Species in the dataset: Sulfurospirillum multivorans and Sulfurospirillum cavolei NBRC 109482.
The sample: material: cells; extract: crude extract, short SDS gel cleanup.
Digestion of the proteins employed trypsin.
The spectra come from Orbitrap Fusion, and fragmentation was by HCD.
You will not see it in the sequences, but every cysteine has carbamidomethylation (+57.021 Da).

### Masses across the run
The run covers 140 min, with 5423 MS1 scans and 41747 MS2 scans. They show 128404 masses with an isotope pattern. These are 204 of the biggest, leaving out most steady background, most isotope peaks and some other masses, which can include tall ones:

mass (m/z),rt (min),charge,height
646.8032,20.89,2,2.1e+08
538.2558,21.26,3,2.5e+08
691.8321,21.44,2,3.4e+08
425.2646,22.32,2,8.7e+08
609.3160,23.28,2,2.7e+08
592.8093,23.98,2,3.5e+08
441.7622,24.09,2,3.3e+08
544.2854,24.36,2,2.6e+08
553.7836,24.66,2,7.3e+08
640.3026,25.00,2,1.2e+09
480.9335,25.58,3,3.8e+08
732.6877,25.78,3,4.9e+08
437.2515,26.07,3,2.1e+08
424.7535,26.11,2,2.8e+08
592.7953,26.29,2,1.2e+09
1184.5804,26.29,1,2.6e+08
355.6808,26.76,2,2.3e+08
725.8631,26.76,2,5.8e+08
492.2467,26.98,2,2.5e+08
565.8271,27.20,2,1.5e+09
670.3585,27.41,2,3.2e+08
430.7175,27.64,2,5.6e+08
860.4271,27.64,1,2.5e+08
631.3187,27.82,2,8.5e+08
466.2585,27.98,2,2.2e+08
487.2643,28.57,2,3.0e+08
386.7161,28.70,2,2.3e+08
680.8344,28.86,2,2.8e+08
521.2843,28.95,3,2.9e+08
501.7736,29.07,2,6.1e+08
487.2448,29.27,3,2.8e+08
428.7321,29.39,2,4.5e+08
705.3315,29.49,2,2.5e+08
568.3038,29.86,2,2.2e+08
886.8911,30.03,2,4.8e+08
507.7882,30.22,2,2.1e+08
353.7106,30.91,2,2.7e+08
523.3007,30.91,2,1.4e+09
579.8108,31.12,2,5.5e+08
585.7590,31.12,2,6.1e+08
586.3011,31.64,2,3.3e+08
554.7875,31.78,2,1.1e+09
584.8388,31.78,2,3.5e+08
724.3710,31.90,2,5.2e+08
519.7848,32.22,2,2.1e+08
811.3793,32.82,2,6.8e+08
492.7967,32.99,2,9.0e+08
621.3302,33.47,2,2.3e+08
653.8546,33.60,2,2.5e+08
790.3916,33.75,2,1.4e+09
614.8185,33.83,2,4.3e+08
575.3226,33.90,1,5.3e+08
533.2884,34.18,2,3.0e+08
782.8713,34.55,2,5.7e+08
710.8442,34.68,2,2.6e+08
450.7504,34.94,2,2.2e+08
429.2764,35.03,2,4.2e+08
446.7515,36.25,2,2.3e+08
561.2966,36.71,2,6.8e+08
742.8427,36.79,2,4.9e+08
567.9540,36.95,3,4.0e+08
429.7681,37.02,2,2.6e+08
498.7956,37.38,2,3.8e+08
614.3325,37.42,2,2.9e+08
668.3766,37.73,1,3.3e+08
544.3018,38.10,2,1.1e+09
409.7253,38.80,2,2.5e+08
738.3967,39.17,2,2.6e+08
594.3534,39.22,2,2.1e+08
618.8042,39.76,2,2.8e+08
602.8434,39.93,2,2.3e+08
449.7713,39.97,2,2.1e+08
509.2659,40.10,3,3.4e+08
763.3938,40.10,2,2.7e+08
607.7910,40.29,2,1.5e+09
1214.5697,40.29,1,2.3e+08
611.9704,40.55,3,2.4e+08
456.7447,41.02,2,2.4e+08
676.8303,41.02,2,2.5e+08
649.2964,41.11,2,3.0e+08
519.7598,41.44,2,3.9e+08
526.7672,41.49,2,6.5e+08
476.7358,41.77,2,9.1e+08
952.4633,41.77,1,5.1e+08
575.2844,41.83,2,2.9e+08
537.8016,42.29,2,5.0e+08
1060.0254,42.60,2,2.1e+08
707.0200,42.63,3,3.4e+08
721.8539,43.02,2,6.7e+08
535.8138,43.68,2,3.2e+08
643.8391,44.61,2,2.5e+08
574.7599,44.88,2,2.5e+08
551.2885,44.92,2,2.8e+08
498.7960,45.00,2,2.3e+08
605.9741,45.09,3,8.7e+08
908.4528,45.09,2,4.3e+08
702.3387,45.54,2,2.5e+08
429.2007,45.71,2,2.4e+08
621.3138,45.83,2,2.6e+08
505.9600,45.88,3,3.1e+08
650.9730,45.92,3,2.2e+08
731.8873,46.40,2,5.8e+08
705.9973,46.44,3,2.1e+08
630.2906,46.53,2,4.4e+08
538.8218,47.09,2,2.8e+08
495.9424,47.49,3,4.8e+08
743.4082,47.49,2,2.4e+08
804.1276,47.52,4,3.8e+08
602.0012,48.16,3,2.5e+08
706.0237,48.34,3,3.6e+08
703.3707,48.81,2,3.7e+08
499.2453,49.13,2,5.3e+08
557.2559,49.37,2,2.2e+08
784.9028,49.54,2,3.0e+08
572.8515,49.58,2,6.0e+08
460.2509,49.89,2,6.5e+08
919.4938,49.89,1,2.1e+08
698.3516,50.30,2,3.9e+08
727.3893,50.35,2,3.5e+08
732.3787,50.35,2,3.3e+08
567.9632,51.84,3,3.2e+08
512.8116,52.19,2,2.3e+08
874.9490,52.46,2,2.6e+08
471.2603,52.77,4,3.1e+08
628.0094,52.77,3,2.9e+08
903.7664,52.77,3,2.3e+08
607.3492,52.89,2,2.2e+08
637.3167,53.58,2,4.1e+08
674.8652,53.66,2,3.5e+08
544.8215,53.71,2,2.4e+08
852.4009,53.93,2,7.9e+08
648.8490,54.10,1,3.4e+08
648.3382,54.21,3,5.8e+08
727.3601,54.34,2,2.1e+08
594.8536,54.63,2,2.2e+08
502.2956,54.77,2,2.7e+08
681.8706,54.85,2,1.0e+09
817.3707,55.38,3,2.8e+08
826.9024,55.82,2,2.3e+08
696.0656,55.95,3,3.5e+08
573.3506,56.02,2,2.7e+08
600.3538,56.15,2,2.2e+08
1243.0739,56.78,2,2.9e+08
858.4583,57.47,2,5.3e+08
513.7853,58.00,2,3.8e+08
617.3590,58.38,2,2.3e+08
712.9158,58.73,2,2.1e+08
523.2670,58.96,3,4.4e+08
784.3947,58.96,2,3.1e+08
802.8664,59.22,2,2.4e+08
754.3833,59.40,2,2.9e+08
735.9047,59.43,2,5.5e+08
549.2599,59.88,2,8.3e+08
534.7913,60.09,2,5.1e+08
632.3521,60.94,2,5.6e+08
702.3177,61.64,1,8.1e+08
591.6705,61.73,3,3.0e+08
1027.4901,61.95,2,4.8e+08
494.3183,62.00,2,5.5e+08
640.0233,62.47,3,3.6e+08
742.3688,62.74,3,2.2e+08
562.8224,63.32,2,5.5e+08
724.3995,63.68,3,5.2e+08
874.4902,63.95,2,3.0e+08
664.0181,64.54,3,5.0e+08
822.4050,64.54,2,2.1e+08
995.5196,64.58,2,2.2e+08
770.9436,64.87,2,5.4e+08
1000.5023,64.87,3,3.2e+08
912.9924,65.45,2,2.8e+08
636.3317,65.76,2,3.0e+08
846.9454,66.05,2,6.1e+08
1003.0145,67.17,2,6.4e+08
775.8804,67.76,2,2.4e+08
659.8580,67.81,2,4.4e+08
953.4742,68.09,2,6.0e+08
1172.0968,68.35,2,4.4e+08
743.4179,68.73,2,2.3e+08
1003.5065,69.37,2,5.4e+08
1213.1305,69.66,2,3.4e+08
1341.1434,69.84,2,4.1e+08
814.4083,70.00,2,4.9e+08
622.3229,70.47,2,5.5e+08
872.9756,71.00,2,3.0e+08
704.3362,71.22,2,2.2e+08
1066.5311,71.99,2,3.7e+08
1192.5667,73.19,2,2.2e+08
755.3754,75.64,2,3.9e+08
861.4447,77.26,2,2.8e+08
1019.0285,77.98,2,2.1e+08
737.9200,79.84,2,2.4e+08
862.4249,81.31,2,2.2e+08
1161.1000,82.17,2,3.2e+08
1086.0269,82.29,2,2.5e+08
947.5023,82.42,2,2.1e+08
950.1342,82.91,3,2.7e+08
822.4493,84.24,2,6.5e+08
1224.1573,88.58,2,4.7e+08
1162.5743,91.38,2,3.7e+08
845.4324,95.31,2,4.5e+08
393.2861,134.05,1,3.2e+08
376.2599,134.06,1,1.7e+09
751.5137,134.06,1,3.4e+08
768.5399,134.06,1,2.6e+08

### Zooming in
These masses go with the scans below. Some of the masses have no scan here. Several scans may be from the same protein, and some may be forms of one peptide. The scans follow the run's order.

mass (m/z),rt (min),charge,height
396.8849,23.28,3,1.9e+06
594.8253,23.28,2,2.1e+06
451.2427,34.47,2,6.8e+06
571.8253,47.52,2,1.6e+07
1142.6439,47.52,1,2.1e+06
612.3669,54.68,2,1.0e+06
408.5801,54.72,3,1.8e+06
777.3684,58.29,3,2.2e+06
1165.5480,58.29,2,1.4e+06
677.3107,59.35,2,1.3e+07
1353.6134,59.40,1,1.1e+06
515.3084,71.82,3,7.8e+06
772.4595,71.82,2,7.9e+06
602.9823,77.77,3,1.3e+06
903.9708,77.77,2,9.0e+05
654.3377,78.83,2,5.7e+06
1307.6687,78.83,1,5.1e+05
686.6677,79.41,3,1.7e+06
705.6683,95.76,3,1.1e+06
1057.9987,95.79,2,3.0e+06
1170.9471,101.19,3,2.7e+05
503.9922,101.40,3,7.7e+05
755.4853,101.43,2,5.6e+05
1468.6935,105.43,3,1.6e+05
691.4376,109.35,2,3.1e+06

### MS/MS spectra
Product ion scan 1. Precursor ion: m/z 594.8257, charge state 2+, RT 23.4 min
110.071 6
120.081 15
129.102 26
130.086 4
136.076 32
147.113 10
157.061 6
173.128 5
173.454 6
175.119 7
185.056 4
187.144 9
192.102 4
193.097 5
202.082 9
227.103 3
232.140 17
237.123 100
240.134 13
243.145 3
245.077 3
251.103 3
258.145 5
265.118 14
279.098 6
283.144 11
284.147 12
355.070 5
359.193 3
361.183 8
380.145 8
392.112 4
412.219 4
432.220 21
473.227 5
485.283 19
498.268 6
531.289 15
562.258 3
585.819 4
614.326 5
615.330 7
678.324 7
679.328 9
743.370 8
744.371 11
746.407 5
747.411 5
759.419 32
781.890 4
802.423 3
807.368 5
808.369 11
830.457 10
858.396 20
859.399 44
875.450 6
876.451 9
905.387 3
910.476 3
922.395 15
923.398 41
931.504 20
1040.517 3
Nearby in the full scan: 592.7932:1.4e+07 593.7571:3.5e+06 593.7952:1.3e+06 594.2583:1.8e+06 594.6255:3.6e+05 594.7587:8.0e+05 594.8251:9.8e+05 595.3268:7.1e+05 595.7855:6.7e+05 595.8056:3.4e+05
Candidates, best first:
1) EKTAPMITAAR (0.90)
Assignments: 175.119 is y1, 759.419 is y7, 830.457 is y8, 931.504 is y9, 258.145 is b2, 359.193 is b3, 240.134 is b2-H2O, 412.219 is b4-H2O, 585.819 is prec-H2O++

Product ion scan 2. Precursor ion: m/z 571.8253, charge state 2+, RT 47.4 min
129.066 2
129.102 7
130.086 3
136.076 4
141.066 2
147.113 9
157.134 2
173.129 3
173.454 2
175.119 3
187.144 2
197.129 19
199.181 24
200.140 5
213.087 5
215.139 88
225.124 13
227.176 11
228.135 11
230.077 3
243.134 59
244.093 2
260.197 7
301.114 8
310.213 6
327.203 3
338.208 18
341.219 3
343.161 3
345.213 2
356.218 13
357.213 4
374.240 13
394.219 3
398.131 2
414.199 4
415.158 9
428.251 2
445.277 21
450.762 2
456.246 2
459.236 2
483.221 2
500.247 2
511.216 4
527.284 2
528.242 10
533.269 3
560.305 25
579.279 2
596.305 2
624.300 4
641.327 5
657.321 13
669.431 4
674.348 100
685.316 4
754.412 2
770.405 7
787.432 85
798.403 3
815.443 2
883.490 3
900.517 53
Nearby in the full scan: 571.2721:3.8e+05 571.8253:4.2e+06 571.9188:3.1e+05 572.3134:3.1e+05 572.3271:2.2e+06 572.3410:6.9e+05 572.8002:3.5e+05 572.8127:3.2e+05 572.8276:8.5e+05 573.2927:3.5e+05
Candidates, best first:
1) ELLLNDANLK (0.99)
Assignments: 147.113 is y1, 260.197 is y2, 374.240 is y3, 445.277 is y4, 560.305 is y5, 674.348 is y6, 787.432 is y7, 394.219 is y7++, 900.517 is y8, 450.762 is y8++, 243.134 is b2, 356.218 is b3, 129.102 is y1-H2O, 130.086 is y1-NH3, 357.213 is y3-NH3, 428.251 is y4-NH3, 657.321 is y6-NH3, 770.405 is y7-NH3, 883.490 is y8-NH3, 225.124 is b2-H2O, 338.208 is b3-H2O, 215.139 is a2, 199.181 is internal LL-CO, 200.140 is internal LN-CO, 227.176 is internal LL, 228.135 is internal LN, 230.077 is internal ND, 301.114 is internal NDA, 341.219 is internal LLN, 343.161 is internal LND, 414.199 is internal LNDA, 415.158 is internal NDAN, 456.246 is internal LLND

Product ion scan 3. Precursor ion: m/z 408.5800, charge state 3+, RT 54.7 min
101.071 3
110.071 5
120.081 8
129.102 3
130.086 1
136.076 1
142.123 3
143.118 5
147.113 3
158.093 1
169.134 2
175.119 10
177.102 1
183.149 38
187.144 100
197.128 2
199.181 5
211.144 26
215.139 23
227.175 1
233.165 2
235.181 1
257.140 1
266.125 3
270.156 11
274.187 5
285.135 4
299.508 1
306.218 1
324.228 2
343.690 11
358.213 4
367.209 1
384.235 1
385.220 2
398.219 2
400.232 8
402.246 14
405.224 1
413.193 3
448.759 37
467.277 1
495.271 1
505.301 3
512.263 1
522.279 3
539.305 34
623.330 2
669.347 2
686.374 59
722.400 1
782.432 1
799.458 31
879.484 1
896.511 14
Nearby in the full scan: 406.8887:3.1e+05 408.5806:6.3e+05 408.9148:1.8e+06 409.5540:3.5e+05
Candidates, best first:
1) TLLPLFHQVR (0.99)
Assignments: 175.119 is y1, 274.187 is y2, 402.246 is y3, 539.305 is y4, 270.156 is y4++, 686.374 is y5, 343.690 is y5++, 799.458 is y6, 400.232 is y6++, 896.511 is y7, 448.759 is y7++, 299.508 is y7+++, 505.301 is y8++, 215.139 is b2, 158.093 is y1-NH3, 384.235 is y3-H2O, 385.220 is y3-NH3, 522.279 is y4-NH3, 669.347 is y5-NH3, 782.432 is y6-NH3, 879.484 is y7-NH3, 197.128 is b2-H2O, 187.144 is a2, 183.149 is internal LP-CO, 199.181 is internal LL-CO, 211.144 is internal LP, 227.175 is internal LL, 257.140 is internal FH-CO, 266.125 is internal HQ, 285.135 is internal FH, 324.228 is internal LLP, 358.213 is internal PLF, 398.219 is internal LFH, 413.193 is internal FHQ, 495.271 is internal PLFH, 512.263 is internal FHQV, 623.330 is internal PLFHQ, 722.400 is internal PLFHQV, 101.071 is immonium Q, 110.071 is immonium H, 120.081 is immonium F

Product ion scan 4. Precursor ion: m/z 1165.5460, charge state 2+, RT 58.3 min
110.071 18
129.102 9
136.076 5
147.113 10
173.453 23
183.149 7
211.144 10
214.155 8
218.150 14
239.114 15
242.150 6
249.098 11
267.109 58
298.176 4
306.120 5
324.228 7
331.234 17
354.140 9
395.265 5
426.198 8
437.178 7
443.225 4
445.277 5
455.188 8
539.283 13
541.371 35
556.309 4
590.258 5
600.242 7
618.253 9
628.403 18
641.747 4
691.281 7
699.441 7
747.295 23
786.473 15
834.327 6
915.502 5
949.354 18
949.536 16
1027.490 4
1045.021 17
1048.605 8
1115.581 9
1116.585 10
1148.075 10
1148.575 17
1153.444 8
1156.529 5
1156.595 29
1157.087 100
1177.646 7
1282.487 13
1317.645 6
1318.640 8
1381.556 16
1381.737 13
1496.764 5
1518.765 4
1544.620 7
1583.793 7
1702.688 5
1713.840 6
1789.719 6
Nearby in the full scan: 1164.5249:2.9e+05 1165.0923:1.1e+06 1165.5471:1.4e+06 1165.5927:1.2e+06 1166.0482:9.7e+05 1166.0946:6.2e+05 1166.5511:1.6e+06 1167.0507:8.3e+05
Candidates, best first:
1) HESTYESDGFEVYSASPLLAK (0.99)
Assignments: 147.113 is y1, 218.150 is y2, 331.234 is y3, 541.371 is y5, 628.403 is y6, 699.441 is y7, 786.473 is y8, 949.536 is y9, 1048.605 is y10, 1177.646 is y11, 1381.737 is y13, 1496.764 is y14, 1583.793 is y15, 267.109 is b2, 354.140 is b3, 455.188 is b4, 618.253 is b5, 747.295 is b6, 834.327 is b7, 949.354 is b8, 1153.444 is b10, 1282.487 is b11, 641.747 is b11++, 1381.556 is b12, 691.281 is b12++, 1544.620 is b13, 1702.688 is b15, 1789.719 is b16, 129.102 is y1-H2O, 249.098 is b2-H2O, 437.178 is b4-H2O, 600.242 is b5-H2O, 239.114 is a2, 590.258 is a5, 183.149 is internal PL-CO, 211.144 is internal PL, 298.176 is internal SPL, 324.228 is internal PLL, 395.265 is internal PLLA, 110.071 is immonium H, 136.076 is immonium Y
Further peaks fit a co-eluting peptide: QISNLQQSISDAEQRGENALK/2 at m/z 1165.09, with 242.150 is b2, 443.225 is b4, 445.277 is y4, 556.309 is b5, 915.502 is y8, 1115.581 is y10, 1317.645 is y12

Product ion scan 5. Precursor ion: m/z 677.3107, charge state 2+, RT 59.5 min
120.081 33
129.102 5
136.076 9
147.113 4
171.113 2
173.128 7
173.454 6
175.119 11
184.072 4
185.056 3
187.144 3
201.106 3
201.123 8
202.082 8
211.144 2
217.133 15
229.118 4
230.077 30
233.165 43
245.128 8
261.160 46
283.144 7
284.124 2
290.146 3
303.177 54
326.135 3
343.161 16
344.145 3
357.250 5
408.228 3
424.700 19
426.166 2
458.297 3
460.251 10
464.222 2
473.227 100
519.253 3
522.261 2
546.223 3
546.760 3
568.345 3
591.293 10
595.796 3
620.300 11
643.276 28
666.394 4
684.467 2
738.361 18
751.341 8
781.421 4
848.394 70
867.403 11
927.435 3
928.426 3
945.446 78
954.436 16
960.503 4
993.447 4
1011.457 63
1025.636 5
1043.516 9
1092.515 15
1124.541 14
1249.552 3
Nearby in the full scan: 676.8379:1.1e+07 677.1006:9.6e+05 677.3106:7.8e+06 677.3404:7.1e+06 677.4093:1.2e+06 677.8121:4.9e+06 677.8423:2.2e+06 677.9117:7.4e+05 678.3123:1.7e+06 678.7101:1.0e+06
Candidates, best first:
1) NDLGSEFMGLDR (0.99)
Assignments: 175.119 is y1, 290.146 is y2, 460.251 is y4, 591.293 is y5, 738.361 is y6, 867.403 is y7, 954.436 is y8, 1011.457 is y9, 1124.541 is y10, 230.077 is b2, 343.161 is b3, 993.447 is y9-H2O, 326.135 is b3-NH3, 202.082 is a2, 120.081 is immonium F
Further peaks fit a co-eluting peptide: LFFPPMTTDQR/2 at m/z 676.84, with 261.160 is b2, 303.177 is y2, 408.228 is b3, 519.253 is y4, 620.300 is y5, 751.341 is y6, 848.394 is y7, 945.446 is y8, 1092.515 is y9

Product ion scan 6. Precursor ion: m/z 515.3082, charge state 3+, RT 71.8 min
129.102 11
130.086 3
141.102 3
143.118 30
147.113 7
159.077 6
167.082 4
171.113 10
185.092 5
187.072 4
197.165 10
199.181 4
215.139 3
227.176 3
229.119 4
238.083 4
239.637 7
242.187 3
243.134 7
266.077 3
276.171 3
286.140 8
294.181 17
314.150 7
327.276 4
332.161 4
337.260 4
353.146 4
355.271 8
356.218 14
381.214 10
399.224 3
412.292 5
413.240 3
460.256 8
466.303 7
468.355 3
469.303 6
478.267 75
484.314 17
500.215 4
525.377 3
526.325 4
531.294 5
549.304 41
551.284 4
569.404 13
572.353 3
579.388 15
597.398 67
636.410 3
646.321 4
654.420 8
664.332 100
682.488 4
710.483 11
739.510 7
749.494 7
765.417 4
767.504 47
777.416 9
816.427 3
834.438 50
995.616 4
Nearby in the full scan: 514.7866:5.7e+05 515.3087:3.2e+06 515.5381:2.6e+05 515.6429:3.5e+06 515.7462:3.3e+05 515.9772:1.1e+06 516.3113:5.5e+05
Candidates, best first:
1) KLIELLGIDAPSFK (0.99)
Assignments: 147.113 is y1, 294.181 is y2, 381.214 is y3, 478.267 is y4, 239.637 is y4++, 549.304 is y5, 664.332 is y6, 777.416 is y7, 834.438 is y8, 242.187 is b2, 355.271 is b3, 484.314 is b4, 597.398 is b5, 710.483 is b6, 767.504 is b7, 995.616 is b9, 129.102 is y1-H2O, 130.086 is y1-NH3, 276.171 is y2-H2O, 460.256 is y4-H2O, 531.294 is y5-H2O, 646.321 is y6-H2O, 816.427 is y8-H2O, 337.260 is b3-H2O, 466.303 is b4-H2O, 579.388 is b5-H2O, 749.494 is b7-H2O, 327.276 is a3, 569.404 is a5, 682.488 is a6, 739.510 is a7, 143.118 is internal LG-CO, 159.077 is internal DA-CO, 167.082 is internal PS-H2O, 171.113 is internal LG, 185.092 is internal PS, 187.072 is internal DA, 199.181 is internal LI-CO, 215.139 is internal IE-CO, 227.176 is internal LI, 229.119 is internal ID, 243.134 is internal IE, 286.140 is internal GID, 314.150 is internal PSF-H2O, 332.161 is internal PSF, 356.218 is internal LIE, 399.224 is internal LGID, 413.240 is internal ELLG, 469.303 is internal LIEL

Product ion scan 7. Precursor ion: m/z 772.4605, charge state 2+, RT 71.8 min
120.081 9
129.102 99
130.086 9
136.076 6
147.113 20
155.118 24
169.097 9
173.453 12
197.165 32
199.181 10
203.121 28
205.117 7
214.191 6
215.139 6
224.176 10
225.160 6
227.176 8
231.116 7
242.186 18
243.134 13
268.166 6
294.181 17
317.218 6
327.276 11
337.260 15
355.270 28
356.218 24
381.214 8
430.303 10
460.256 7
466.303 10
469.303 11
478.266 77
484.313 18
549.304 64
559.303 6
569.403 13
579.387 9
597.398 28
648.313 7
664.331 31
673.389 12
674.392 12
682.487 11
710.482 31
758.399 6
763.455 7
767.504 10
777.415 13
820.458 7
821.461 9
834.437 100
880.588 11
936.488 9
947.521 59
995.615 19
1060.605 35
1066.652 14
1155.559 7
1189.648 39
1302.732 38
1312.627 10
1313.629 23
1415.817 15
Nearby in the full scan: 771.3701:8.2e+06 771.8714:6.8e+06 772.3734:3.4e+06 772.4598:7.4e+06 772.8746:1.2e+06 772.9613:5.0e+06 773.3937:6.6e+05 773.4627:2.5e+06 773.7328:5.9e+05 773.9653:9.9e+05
Same neutral mass as scan 6, at another charge and at about the same time. Shared peaks include that scan's y1, y2, y3, y4, y5, y6, y7 and y8.
Candidates, best first:
1) KLIELLGIDAPSFK (0.99)
Assignments: 147.113 is y1, 294.181 is y2, 381.214 is y3, 478.266 is y4, 549.304 is y5, 664.331 is y6, 777.415 is y7, 834.437 is y8, 947.521 is y9, 1060.605 is y10, 1189.648 is y11, 1302.732 is y12, 1415.817 is y13, 242.186 is b2, 355.270 is b3, 484.313 is b4, 597.398 is b5, 710.482 is b6, 767.504 is b7, 880.588 is b8, 995.615 is b9, 1066.652 is b10, 129.102 is y1-H2O, 130.086 is y1-NH3, 460.256 is y4-H2O, 224.176 is b2-H2O, 225.160 is b2-NH3, 337.260 is b3-H2O, 466.303 is b4-H2O, 579.387 is b5-H2O, 214.191 is a2, 327.276 is a3, 569.403 is a5, 682.487 is a6, 763.455 is prec-H2O++, 169.097 is internal AP, 199.181 is internal LI-CO, 215.139 is internal IE-CO, 227.176 is internal LI, 243.134 is internal IE, 356.218 is internal LIE, 469.303 is internal LIEL, 120.081 is immonium F

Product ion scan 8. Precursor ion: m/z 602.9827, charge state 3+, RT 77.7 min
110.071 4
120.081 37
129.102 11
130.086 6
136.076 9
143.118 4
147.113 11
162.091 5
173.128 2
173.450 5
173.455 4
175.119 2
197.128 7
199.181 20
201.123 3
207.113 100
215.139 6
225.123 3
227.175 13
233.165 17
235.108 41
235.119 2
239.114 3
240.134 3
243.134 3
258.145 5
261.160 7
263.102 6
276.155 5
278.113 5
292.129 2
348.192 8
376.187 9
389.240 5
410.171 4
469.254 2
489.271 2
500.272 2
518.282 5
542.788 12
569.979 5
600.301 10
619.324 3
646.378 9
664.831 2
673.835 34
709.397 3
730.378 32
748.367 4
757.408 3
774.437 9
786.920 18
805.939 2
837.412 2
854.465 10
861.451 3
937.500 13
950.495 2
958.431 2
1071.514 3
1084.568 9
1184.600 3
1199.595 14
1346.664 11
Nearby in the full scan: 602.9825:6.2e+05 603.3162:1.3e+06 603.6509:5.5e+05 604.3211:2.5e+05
Candidates, best first:
1) SFILFDFYQKELEK (0.99)
Assignments: 147.113 is y1, 276.155 is y2, 389.240 is y3, 518.282 is y4, 646.378 is y5, 774.437 is y6, 937.500 is y7, 469.254 is y7++, 1084.568 is y8, 542.788 is y8++, 1199.595 is y9, 600.301 is y9++, 1346.664 is y10, 673.835 is y10++, 730.378 is y11++, 786.920 is y12++, 235.108 is b2, 348.192 is b3, 129.102 is y1-H2O, 130.086 is y1-NH3, 258.145 is y2-H2O, 500.272 is y4-H2O, 757.408 is y6-NH3, 664.831 is y10-H2O++, 207.113 is a2, 199.181 is internal IL-CO, 227.175 is internal IL, 233.165 is internal FI-CO, 261.160 is internal FI, 263.102 is internal FD, 292.129 is internal YQ, 376.187 is internal LFD, 410.171 is internal FDF, 489.271 is internal ILFD, 120.081 is immonium F, 136.076 is immonium Y
Further peaks fit a co-eluting peptide: ELGITHVEAELLPHQKVEKLEEIMAR/5 at m/z 603.33, with 175.119 is y1, 243.134 is b2, 619.324 is y5, 748.367 is y6, 861.451 is y7, 950.495 is b9

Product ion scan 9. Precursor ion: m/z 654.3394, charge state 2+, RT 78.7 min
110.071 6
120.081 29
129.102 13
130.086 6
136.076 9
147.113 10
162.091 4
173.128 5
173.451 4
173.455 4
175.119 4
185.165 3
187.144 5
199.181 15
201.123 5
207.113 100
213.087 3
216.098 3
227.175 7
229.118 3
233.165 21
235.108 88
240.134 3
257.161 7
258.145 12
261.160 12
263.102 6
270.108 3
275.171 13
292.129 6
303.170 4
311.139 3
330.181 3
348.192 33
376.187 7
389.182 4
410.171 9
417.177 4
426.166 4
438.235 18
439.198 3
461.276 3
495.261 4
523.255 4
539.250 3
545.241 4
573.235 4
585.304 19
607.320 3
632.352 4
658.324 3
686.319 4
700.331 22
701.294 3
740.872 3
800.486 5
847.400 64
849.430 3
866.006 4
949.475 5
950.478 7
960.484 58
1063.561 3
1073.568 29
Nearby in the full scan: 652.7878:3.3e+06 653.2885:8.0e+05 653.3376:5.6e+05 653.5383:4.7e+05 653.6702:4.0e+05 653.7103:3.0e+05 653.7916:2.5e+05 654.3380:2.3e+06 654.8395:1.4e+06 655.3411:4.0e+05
Against scan 8, the neutral mass is about 499.26 Da lighter. Recurring here: scan 8's b2, b3 and y1. Shifted by that mass: that scan's y6 to 275.171 (y2 here), y7 to 438.235 (y3 here), y8 to 585.304 (y4 here), y9 to 700.331 (y5 here), y10 to 847.400 (y6 here).
Candidates, best first:
1) SFILFDFYQK (0.99)
Assignments: 147.113 is y1, 275.171 is y2, 438.235 is y3, 585.304 is y4, 700.331 is y5, 847.400 is y6, 960.484 is y7, 1073.568 is y8, 235.108 is b2, 348.192 is b3, 461.276 is b4, 129.102 is y1-H2O, 130.086 is y1-NH3, 257.161 is y2-H2O, 258.145 is y2-NH3, 330.181 is b3-H2O, 207.113 is a2, 199.181 is internal IL-CO, 227.175 is internal IL, 233.165 is internal FI-CO, 261.160 is internal FI, 263.102 is internal FD, 292.129 is internal YQ, 311.139 is internal FY, 376.187 is internal LFD, 410.171 is internal FDF, 426.166 is internal DFY, 439.198 is internal FYQ, 523.255 is internal LFDF, 573.235 is internal FDFY, 120.081 is immonium F, 136.076 is immonium Y

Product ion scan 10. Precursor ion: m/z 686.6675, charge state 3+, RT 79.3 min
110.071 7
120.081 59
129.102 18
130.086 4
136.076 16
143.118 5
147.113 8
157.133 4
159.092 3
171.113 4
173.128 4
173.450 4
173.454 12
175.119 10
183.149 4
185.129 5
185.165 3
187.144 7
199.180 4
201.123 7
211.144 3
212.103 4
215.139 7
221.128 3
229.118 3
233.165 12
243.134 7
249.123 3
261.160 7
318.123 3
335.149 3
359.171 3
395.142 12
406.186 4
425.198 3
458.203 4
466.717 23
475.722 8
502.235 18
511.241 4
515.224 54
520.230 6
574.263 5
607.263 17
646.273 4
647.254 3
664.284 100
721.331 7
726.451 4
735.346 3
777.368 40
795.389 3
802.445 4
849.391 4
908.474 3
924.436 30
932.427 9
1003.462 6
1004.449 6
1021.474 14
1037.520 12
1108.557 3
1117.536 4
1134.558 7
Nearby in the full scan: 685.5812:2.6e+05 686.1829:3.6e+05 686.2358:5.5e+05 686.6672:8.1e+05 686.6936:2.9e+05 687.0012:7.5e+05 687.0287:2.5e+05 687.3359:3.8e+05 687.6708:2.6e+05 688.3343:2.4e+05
Candidates, best first:
1) NPFTNFQTALFLGSNACR (0.99)
Assignments: 175.119 is y1, 335.149 is y2, 406.186 is y3, 520.230 is y4, 607.263 is y5, 664.284 is y6, 777.368 is y7, 924.436 is y8, 1037.520 is y9, 1108.557 is y10, 212.103 is b2, 359.171 is b3, 574.263 is b5, 721.331 is b6, 849.391 is b7, 1021.474 is b9, 1134.558 is b10, 318.123 is y2-NH3, 646.273 is y6-H2O, 647.254 is y6-NH3, 932.427 is b8-H2O, 1003.462 is b9-H2O, 1004.449 is b9-NH3, 1117.536 is b10-NH3, 143.118 is internal LG-CO, 157.133 is internal AL-CO, 171.113 is internal LG, 185.129 is internal AL, 221.128 is internal FT-CO, 233.165 is internal LF-CO, 249.123 is internal FT, 261.160 is internal LF, 735.346 is internal PFTNFQ, 120.081 is immonium F

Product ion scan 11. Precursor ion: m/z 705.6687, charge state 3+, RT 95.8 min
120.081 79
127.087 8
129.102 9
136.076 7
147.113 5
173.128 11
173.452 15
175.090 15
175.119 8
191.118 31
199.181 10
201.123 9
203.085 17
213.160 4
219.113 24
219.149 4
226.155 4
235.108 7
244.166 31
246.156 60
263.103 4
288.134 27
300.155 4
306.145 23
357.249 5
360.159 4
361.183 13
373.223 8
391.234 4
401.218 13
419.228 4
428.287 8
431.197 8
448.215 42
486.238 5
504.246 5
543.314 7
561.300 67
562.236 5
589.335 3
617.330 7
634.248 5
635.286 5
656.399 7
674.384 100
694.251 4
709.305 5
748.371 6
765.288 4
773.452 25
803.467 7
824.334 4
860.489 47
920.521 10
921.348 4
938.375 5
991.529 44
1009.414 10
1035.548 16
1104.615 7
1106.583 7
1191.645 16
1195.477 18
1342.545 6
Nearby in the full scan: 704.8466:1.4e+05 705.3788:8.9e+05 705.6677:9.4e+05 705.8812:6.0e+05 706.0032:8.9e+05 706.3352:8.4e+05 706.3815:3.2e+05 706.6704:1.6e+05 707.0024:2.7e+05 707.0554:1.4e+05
Candidates, best first:
1) AMLDMFDNAADFVLISDAR (0.99)
Assignments: 175.119 is y1, 246.156 is y2, 361.183 is y3, 448.215 is y4, 561.300 is y5, 674.384 is y6, 773.452 is y7, 920.521 is y8, 1035.548 is y9, 1106.583 is y10, 203.085 is b2, 431.197 is b4, 562.236 is b5, 709.305 is b6, 824.334 is b7, 938.375 is b8, 1009.414 is b9, 1195.477 is b11, 1342.545 is b12, 921.348 is b8-NH3, 175.090 is a2, 173.128 is internal IS-CO, 201.123 is internal IS, 213.160 is internal VL, 235.108 is internal FD-CO, 263.103 is internal FD, 360.159 is internal MLD, 120.081 is immonium F
Further peaks fit a co-eluting peptide: AFSIMGFLDALPK/2 at m/z 705.38, with 147.113 is y1, 219.113 is b2, 244.166 is y2, 306.145 is b3, 357.249 is y3, 419.228 is b4, 428.287 is y4, 543.314 is y5, 656.399 is y6, 803.467 is y7, 860.489 is y8, 991.529 is y9, 1104.615 is y10, 1191.645 is y11

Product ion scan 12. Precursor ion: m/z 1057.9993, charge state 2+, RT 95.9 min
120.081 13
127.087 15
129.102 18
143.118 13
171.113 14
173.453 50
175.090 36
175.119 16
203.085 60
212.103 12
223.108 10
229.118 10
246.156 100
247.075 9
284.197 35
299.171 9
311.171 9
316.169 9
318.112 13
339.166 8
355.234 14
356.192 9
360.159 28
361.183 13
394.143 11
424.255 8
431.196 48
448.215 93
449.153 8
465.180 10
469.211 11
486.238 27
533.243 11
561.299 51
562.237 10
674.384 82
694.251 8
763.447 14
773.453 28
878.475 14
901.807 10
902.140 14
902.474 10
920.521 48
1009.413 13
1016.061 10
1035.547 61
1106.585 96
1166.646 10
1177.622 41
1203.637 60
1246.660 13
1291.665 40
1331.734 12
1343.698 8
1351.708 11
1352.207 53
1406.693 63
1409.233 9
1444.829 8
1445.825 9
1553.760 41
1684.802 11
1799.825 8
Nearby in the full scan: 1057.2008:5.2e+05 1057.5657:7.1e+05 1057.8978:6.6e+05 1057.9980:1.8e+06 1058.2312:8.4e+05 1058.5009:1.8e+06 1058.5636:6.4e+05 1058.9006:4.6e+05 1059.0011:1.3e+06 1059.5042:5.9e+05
The same neutral mass as scan 11, at another charge and at about the same time. Shared peaks include that scan's y3, y4, y5, y6, y7, y8, y9 and y10.
Candidates, best first:
1) AMLDMFDNAADFVLISDAR (0.99)
Assignments: 175.119 is y1, 246.156 is y2, 361.183 is y3, 448.215 is y4, 561.299 is y5, 674.384 is y6, 773.453 is y7, 920.521 is y8, 1035.547 is y9, 1106.585 is y10, 1177.622 is y11, 1291.665 is y12, 1406.693 is y13, 1553.760 is y14, 1684.802 is y15, 1799.825 is y16, 203.085 is b2, 316.169 is b3, 431.196 is b4, 562.237 is b5, 1009.413 is b9, 175.090 is a2, 229.118 is internal LD, 247.075 is internal DM, 360.159 is internal MLD, 394.143 is internal DMF, 120.081 is immonium F
Further peaks fit a co-eluting peptide: GIIANPNCSTIQMVQVLKPLDDLFNITR/3 at m/z 1057.56, with 171.113 is b2, 284.197 is b3, 355.234 is b4, 763.447 is y6, 878.475 is y7, 1203.637 is y10, 1331.734 is y11

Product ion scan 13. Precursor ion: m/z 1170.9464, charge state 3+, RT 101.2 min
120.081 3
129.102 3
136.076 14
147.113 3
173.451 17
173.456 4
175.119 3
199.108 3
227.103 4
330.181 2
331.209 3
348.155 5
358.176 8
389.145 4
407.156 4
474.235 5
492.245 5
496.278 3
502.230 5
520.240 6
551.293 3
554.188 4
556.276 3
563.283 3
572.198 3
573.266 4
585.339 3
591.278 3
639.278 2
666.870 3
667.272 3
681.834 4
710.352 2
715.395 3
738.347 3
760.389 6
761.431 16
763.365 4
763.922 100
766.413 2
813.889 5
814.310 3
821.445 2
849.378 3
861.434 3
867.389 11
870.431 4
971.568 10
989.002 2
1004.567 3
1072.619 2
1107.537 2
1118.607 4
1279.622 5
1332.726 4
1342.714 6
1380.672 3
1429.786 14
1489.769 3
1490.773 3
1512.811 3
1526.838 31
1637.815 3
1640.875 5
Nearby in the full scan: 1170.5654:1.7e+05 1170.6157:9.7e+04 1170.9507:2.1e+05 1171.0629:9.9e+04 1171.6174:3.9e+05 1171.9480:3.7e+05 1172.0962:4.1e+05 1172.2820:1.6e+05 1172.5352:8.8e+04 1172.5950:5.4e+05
Candidates, best first:
1) EGYGIAFEPTTLTYTLLNPPYPTPIPLGYGVR (0.99)
Assignments: 175.119 is y1, 331.209 is y3, 551.293 is y5, 761.431 is y7, 971.568 is y9, 1072.619 is y10, 585.339 is y11++, 1332.726 is y12, 666.870 is y12++, 1429.786 is y13, 715.395 is y13++, 1526.838 is y14, 763.922 is y14++, 1640.875 is y15, 407.156 is b4, 520.240 is b5, 591.278 is b6, 738.347 is b7, 867.389 is b8, 1279.622 is b12, 1380.672 is b13, 389.145 is b4-H2O, 502.230 is b5-H2O, 573.266 is b6-H2O, 849.378 is b8-H2O, 492.245 is a5, 563.283 is a6, 710.352 is a7, 199.108 is internal PT, 227.103 is internal EP, 348.155 is internal AFE, 358.176 is internal PPY, 556.276 is internal PPYPT, 120.081 is immonium F, 136.076 is immonium Y

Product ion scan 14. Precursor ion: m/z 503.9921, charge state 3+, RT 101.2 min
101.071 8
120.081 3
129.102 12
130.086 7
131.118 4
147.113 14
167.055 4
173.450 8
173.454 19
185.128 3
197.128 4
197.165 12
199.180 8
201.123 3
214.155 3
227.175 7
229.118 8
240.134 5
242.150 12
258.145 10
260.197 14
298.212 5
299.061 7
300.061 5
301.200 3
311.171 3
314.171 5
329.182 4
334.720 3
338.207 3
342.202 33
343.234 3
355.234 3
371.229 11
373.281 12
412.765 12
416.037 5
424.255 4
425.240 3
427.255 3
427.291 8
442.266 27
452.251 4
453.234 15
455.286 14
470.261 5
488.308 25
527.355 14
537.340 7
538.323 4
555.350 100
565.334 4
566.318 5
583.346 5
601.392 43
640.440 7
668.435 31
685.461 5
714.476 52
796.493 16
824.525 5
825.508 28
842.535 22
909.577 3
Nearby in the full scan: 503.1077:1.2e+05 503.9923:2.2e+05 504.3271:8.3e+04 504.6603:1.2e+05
Candidates, best first:
1) KEALLLQLLDLIK (0.99)
Assignments: 147.113 is y1, 260.197 is y2, 373.281 is y3, 488.308 is y4, 601.392 is y5, 301.200 is y5++, 714.476 is y6, 842.535 is y7, 258.145 is b2, 329.182 is b3, 442.266 is b4, 555.350 is b5, 668.435 is b6, 334.720 is b6++, 796.493 is b7, 909.577 is b8, 129.102 is y1-H2O, 130.086 is y1-NH3, 824.525 is y7-H2O, 825.508 is y7-NH3, 412.765 is y7-H2O++, 240.134 is b2-H2O, 311.171 is b3-H2O, 424.255 is b4-H2O, 425.240 is b4-NH3, 537.340 is b5-H2O, 538.323 is b5-NH3, 527.355 is a5, 640.440 is a6, 185.128 is internal AL, 199.180 is internal LL-CO, 201.123 is internal LD-CO, 214.155 is internal LQ-CO, 227.175 is internal LL, 229.118 is internal LD, 242.150 is internal LQ, 298.212 is internal ALL, 314.171 is internal EAL, 342.202 is internal LLD, 355.234 is internal LLQ, 427.255 is internal EALL, 455.286 is internal LLDL, 470.261 is internal QLLD, 101.071 is immonium Q

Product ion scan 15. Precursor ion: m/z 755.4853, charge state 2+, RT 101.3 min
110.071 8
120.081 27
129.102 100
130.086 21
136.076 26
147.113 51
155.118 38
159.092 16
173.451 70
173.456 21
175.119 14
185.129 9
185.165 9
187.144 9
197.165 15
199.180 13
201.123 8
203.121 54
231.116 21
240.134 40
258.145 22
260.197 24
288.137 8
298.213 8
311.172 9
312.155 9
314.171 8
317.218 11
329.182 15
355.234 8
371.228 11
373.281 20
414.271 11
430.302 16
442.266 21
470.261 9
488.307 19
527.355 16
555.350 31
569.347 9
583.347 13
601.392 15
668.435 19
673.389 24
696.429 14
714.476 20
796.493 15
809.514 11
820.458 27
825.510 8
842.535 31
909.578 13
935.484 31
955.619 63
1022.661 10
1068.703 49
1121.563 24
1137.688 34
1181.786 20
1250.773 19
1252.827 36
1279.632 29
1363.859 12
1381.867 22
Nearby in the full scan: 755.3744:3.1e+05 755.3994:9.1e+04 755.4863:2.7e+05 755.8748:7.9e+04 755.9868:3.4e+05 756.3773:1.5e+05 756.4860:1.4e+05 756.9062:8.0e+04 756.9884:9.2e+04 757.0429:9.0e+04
The same neutral mass as scan 14, at another charge and at about the same time. The peaks in common include that scan's b8, y1, y2, y3, y4, y5, y6 and y7.
Candidates, best first:
1) KEALLLQLLDLIK (0.99)
Assignments: 147.113 is y1, 260.197 is y2, 373.281 is y3, 488.307 is y4, 601.392 is y5, 714.476 is y6, 842.535 is y7, 955.619 is y8, 1068.703 is y9, 1181.786 is y10, 1252.827 is y11, 1381.867 is y12, 258.145 is b2, 329.182 is b3, 442.266 is b4, 555.350 is b5, 668.435 is b6, 796.493 is b7, 909.578 is b8, 1022.661 is b9, 1137.688 is b10, 569.347 is b10++, 1250.773 is b11, 1363.859 is b12, 129.102 is y1-H2O, 130.086 is y1-NH3, 825.510 is y7-NH3, 240.134 is b2-H2O, 311.172 is b3-H2O, 312.155 is b3-NH3, 414.271 is a4, 527.355 is a5, 185.129 is internal AL, 298.213 is internal ALL, 314.171 is internal EAL, 355.234 is internal LLQ, 470.261 is internal QLLD
Further peaks fit a co-eluting peptide: VMGTWDFGADLGLK/2 at m/z 755.37, with 231.116 is b2, 288.137 is b3, 317.218 is y3, 430.302 is y4, 673.389 is y7, 820.458 is y8, 935.484 is y9, 1121.563 is y10, 1279.632 is y12

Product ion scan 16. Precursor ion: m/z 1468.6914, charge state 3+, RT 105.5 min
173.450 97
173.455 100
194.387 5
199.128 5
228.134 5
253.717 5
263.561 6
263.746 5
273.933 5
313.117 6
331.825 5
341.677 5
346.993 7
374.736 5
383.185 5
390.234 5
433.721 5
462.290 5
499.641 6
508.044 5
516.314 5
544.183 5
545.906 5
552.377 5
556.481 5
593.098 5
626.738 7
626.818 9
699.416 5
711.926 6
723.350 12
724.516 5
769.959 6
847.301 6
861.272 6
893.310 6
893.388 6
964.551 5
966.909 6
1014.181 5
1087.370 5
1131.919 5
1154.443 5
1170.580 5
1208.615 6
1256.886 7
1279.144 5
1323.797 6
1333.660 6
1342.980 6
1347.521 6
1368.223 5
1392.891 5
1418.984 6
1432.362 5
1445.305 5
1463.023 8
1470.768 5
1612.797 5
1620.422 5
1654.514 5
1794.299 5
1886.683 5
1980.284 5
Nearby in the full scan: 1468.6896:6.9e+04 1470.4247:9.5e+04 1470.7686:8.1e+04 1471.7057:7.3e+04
Candidates, best first: unknown

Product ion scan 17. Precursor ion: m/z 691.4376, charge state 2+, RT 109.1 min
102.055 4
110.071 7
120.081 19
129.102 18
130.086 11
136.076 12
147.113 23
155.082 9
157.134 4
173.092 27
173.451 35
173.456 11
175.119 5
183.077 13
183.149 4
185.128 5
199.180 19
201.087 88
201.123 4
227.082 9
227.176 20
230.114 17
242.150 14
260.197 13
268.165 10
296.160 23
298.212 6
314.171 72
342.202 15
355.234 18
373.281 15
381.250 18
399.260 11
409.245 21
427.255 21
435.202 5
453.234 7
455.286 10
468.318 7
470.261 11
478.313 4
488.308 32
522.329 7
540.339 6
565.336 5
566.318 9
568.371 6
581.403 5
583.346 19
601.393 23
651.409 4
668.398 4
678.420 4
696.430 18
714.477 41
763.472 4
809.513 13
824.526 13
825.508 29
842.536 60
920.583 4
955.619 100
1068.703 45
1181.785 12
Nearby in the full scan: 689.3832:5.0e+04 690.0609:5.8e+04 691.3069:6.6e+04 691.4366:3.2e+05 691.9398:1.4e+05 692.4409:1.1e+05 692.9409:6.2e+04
Relative to scan 14, this peptide measures about 128.09 Da lighter. Recurring here: that scan's y1, y2, y3, y4, y5, y6 and y7. Shifted by that mass: that scan's b3 to 201.087 (b2 here), b4 to 314.171 (b3 here), b5 to 427.255 (b4 here), b6 to 540.339 (b5 here), b7 to 668.398 (b6 here).
Candidates, best first:
1) EALLLQLLDLIK (0.99)
Assignments: 147.113 is y1, 260.197 is y2, 373.281 is y3, 488.308 is y4, 601.393 is y5, 714.477 is y6, 842.536 is y7, 955.619 is y8, 478.313 is y8++, 1068.703 is y9, 1181.785 is y10, 201.087 is b2, 314.171 is b3, 427.255 is b4, 540.339 is b5, 668.398 is b6, 129.102 is y1-H2O, 130.086 is y1-NH3, 824.526 is y7-H2O, 825.508 is y7-NH3, 183.077 is b2-H2O, 296.160 is b3-H2O, 409.245 is b4-H2O, 522.329 is b5-H2O, 763.472 is b7-H2O, 102.055 is a1, 173.092 is a2, 399.260 is a4, 157.134 is internal AL-CO, 185.128 is internal AL, 199.180 is internal LL-CO, 227.176 is internal LL, 242.150 is internal LQ, 298.212 is internal ALL, 342.202 is internal LLD, 355.234 is internal LLQ, 455.286 is internal LLDL, 468.318 is internal LLLQ, 470.261 is internal QLLD

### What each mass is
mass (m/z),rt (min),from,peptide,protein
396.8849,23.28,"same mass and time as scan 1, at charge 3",EKTAPMITAAR,HdrB-like C-terminal domain-containing protein (A0AA86ANA6)
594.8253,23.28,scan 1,EKTAPMITAAR,HdrB-like C-terminal domain-containing protein (A0AA86ANA6)
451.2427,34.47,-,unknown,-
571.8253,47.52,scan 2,ELLLNDANLK,HdrB-like C-terminal domain-containing protein (A0AA86ANA6)
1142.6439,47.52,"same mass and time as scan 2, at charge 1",ELLLNDANLK,HdrB-like C-terminal domain-containing protein (A0AA86ANA6)
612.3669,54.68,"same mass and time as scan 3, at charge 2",TLLPLFHQVR,moeA1
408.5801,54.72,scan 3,TLLPLFHQVR,moeA1
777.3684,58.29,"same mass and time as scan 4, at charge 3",HESTYESDGFEVYSASPLLAK,HdrB-like C-terminal domain-containing protein (A0AA86ANA6)
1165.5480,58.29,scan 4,HESTYESDGFEVYSASPLLAK,HdrB-like C-terminal domain-containing protein (A0AA86ANA6)
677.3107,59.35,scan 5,NDLGSEFMGLDR,HdrB-like C-terminal domain-containing protein (A0AA86ANA6)
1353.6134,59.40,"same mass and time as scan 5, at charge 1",NDLGSEFMGLDR,HdrB-like C-terminal domain-containing protein (A0AA86ANA6)
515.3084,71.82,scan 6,KLIELLGIDAPSFK,HdrB-like C-terminal domain-containing protein (A0AA86ANA6)
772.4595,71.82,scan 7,KLIELLGIDAPSFK,HdrB-like C-terminal domain-containing protein (A0AA86ANA6)
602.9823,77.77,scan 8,SFILFDFYQKELEK,HdrB-like C-terminal domain-containing protein (A0AA86ANA6)
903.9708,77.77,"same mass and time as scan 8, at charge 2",SFILFDFYQKELEK,HdrB-like C-terminal domain-containing protein (A0AA86ANA6)
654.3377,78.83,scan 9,SFILFDFYQK,HdrB-like C-terminal domain-containing protein (A0AA86ANA6)
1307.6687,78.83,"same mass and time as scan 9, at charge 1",SFILFDFYQK,HdrB-like C-terminal domain-containing protein (A0AA86ANA6)
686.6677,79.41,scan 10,NPFTNFQTALFLGSNACR,HdrB-like C-terminal domain-containing protein (A0AA86ANA6)
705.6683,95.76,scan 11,AMLDMFDNAADFVLISDAR,HdrB-like C-terminal domain-containing protein (A0AA86ANA6)
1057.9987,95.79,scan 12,AMLDMFDNAADFVLISDAR,HdrB-like C-terminal domain-containing protein (A0AA86ANA6)
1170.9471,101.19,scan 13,EGYGIAFEPTTLTYTLLNPPYPTPIPLGYGVR,moeA1
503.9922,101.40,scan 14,KEALLLQLLDLIK,HdrB-like C-terminal domain-containing protein (A0AA86ANA6)
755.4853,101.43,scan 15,KEALLLQLLDLIK,HdrB-like C-terminal domain-containing protein (A0AA86ANA6)
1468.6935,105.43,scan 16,unknown,-
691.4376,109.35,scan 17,EALLLQLLDLIK,HdrB-like C-terminal domain-containing protein (A0AA86ANA6)

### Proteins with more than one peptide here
- Scans 1, 2, 4, 5, 6, 7, 8, 9, 10, 11, 12, 14, 15 and 17: 11 peptides of HdrB-like C-terminal domain-containing protein (SMUL_1335, A0AA86ANA6). These scans cover residues 14-38, 42-53, 90-99, 141-158, 164-176, 182-202 and 208-240 of its 281 residues.
- Scans 3 and 13: 2 peptides of Molybdopterin molybdenumtransferase (moeA1, A0AA86AL42). These scans cover residues 54-85 and 249-258 of its 384 residues.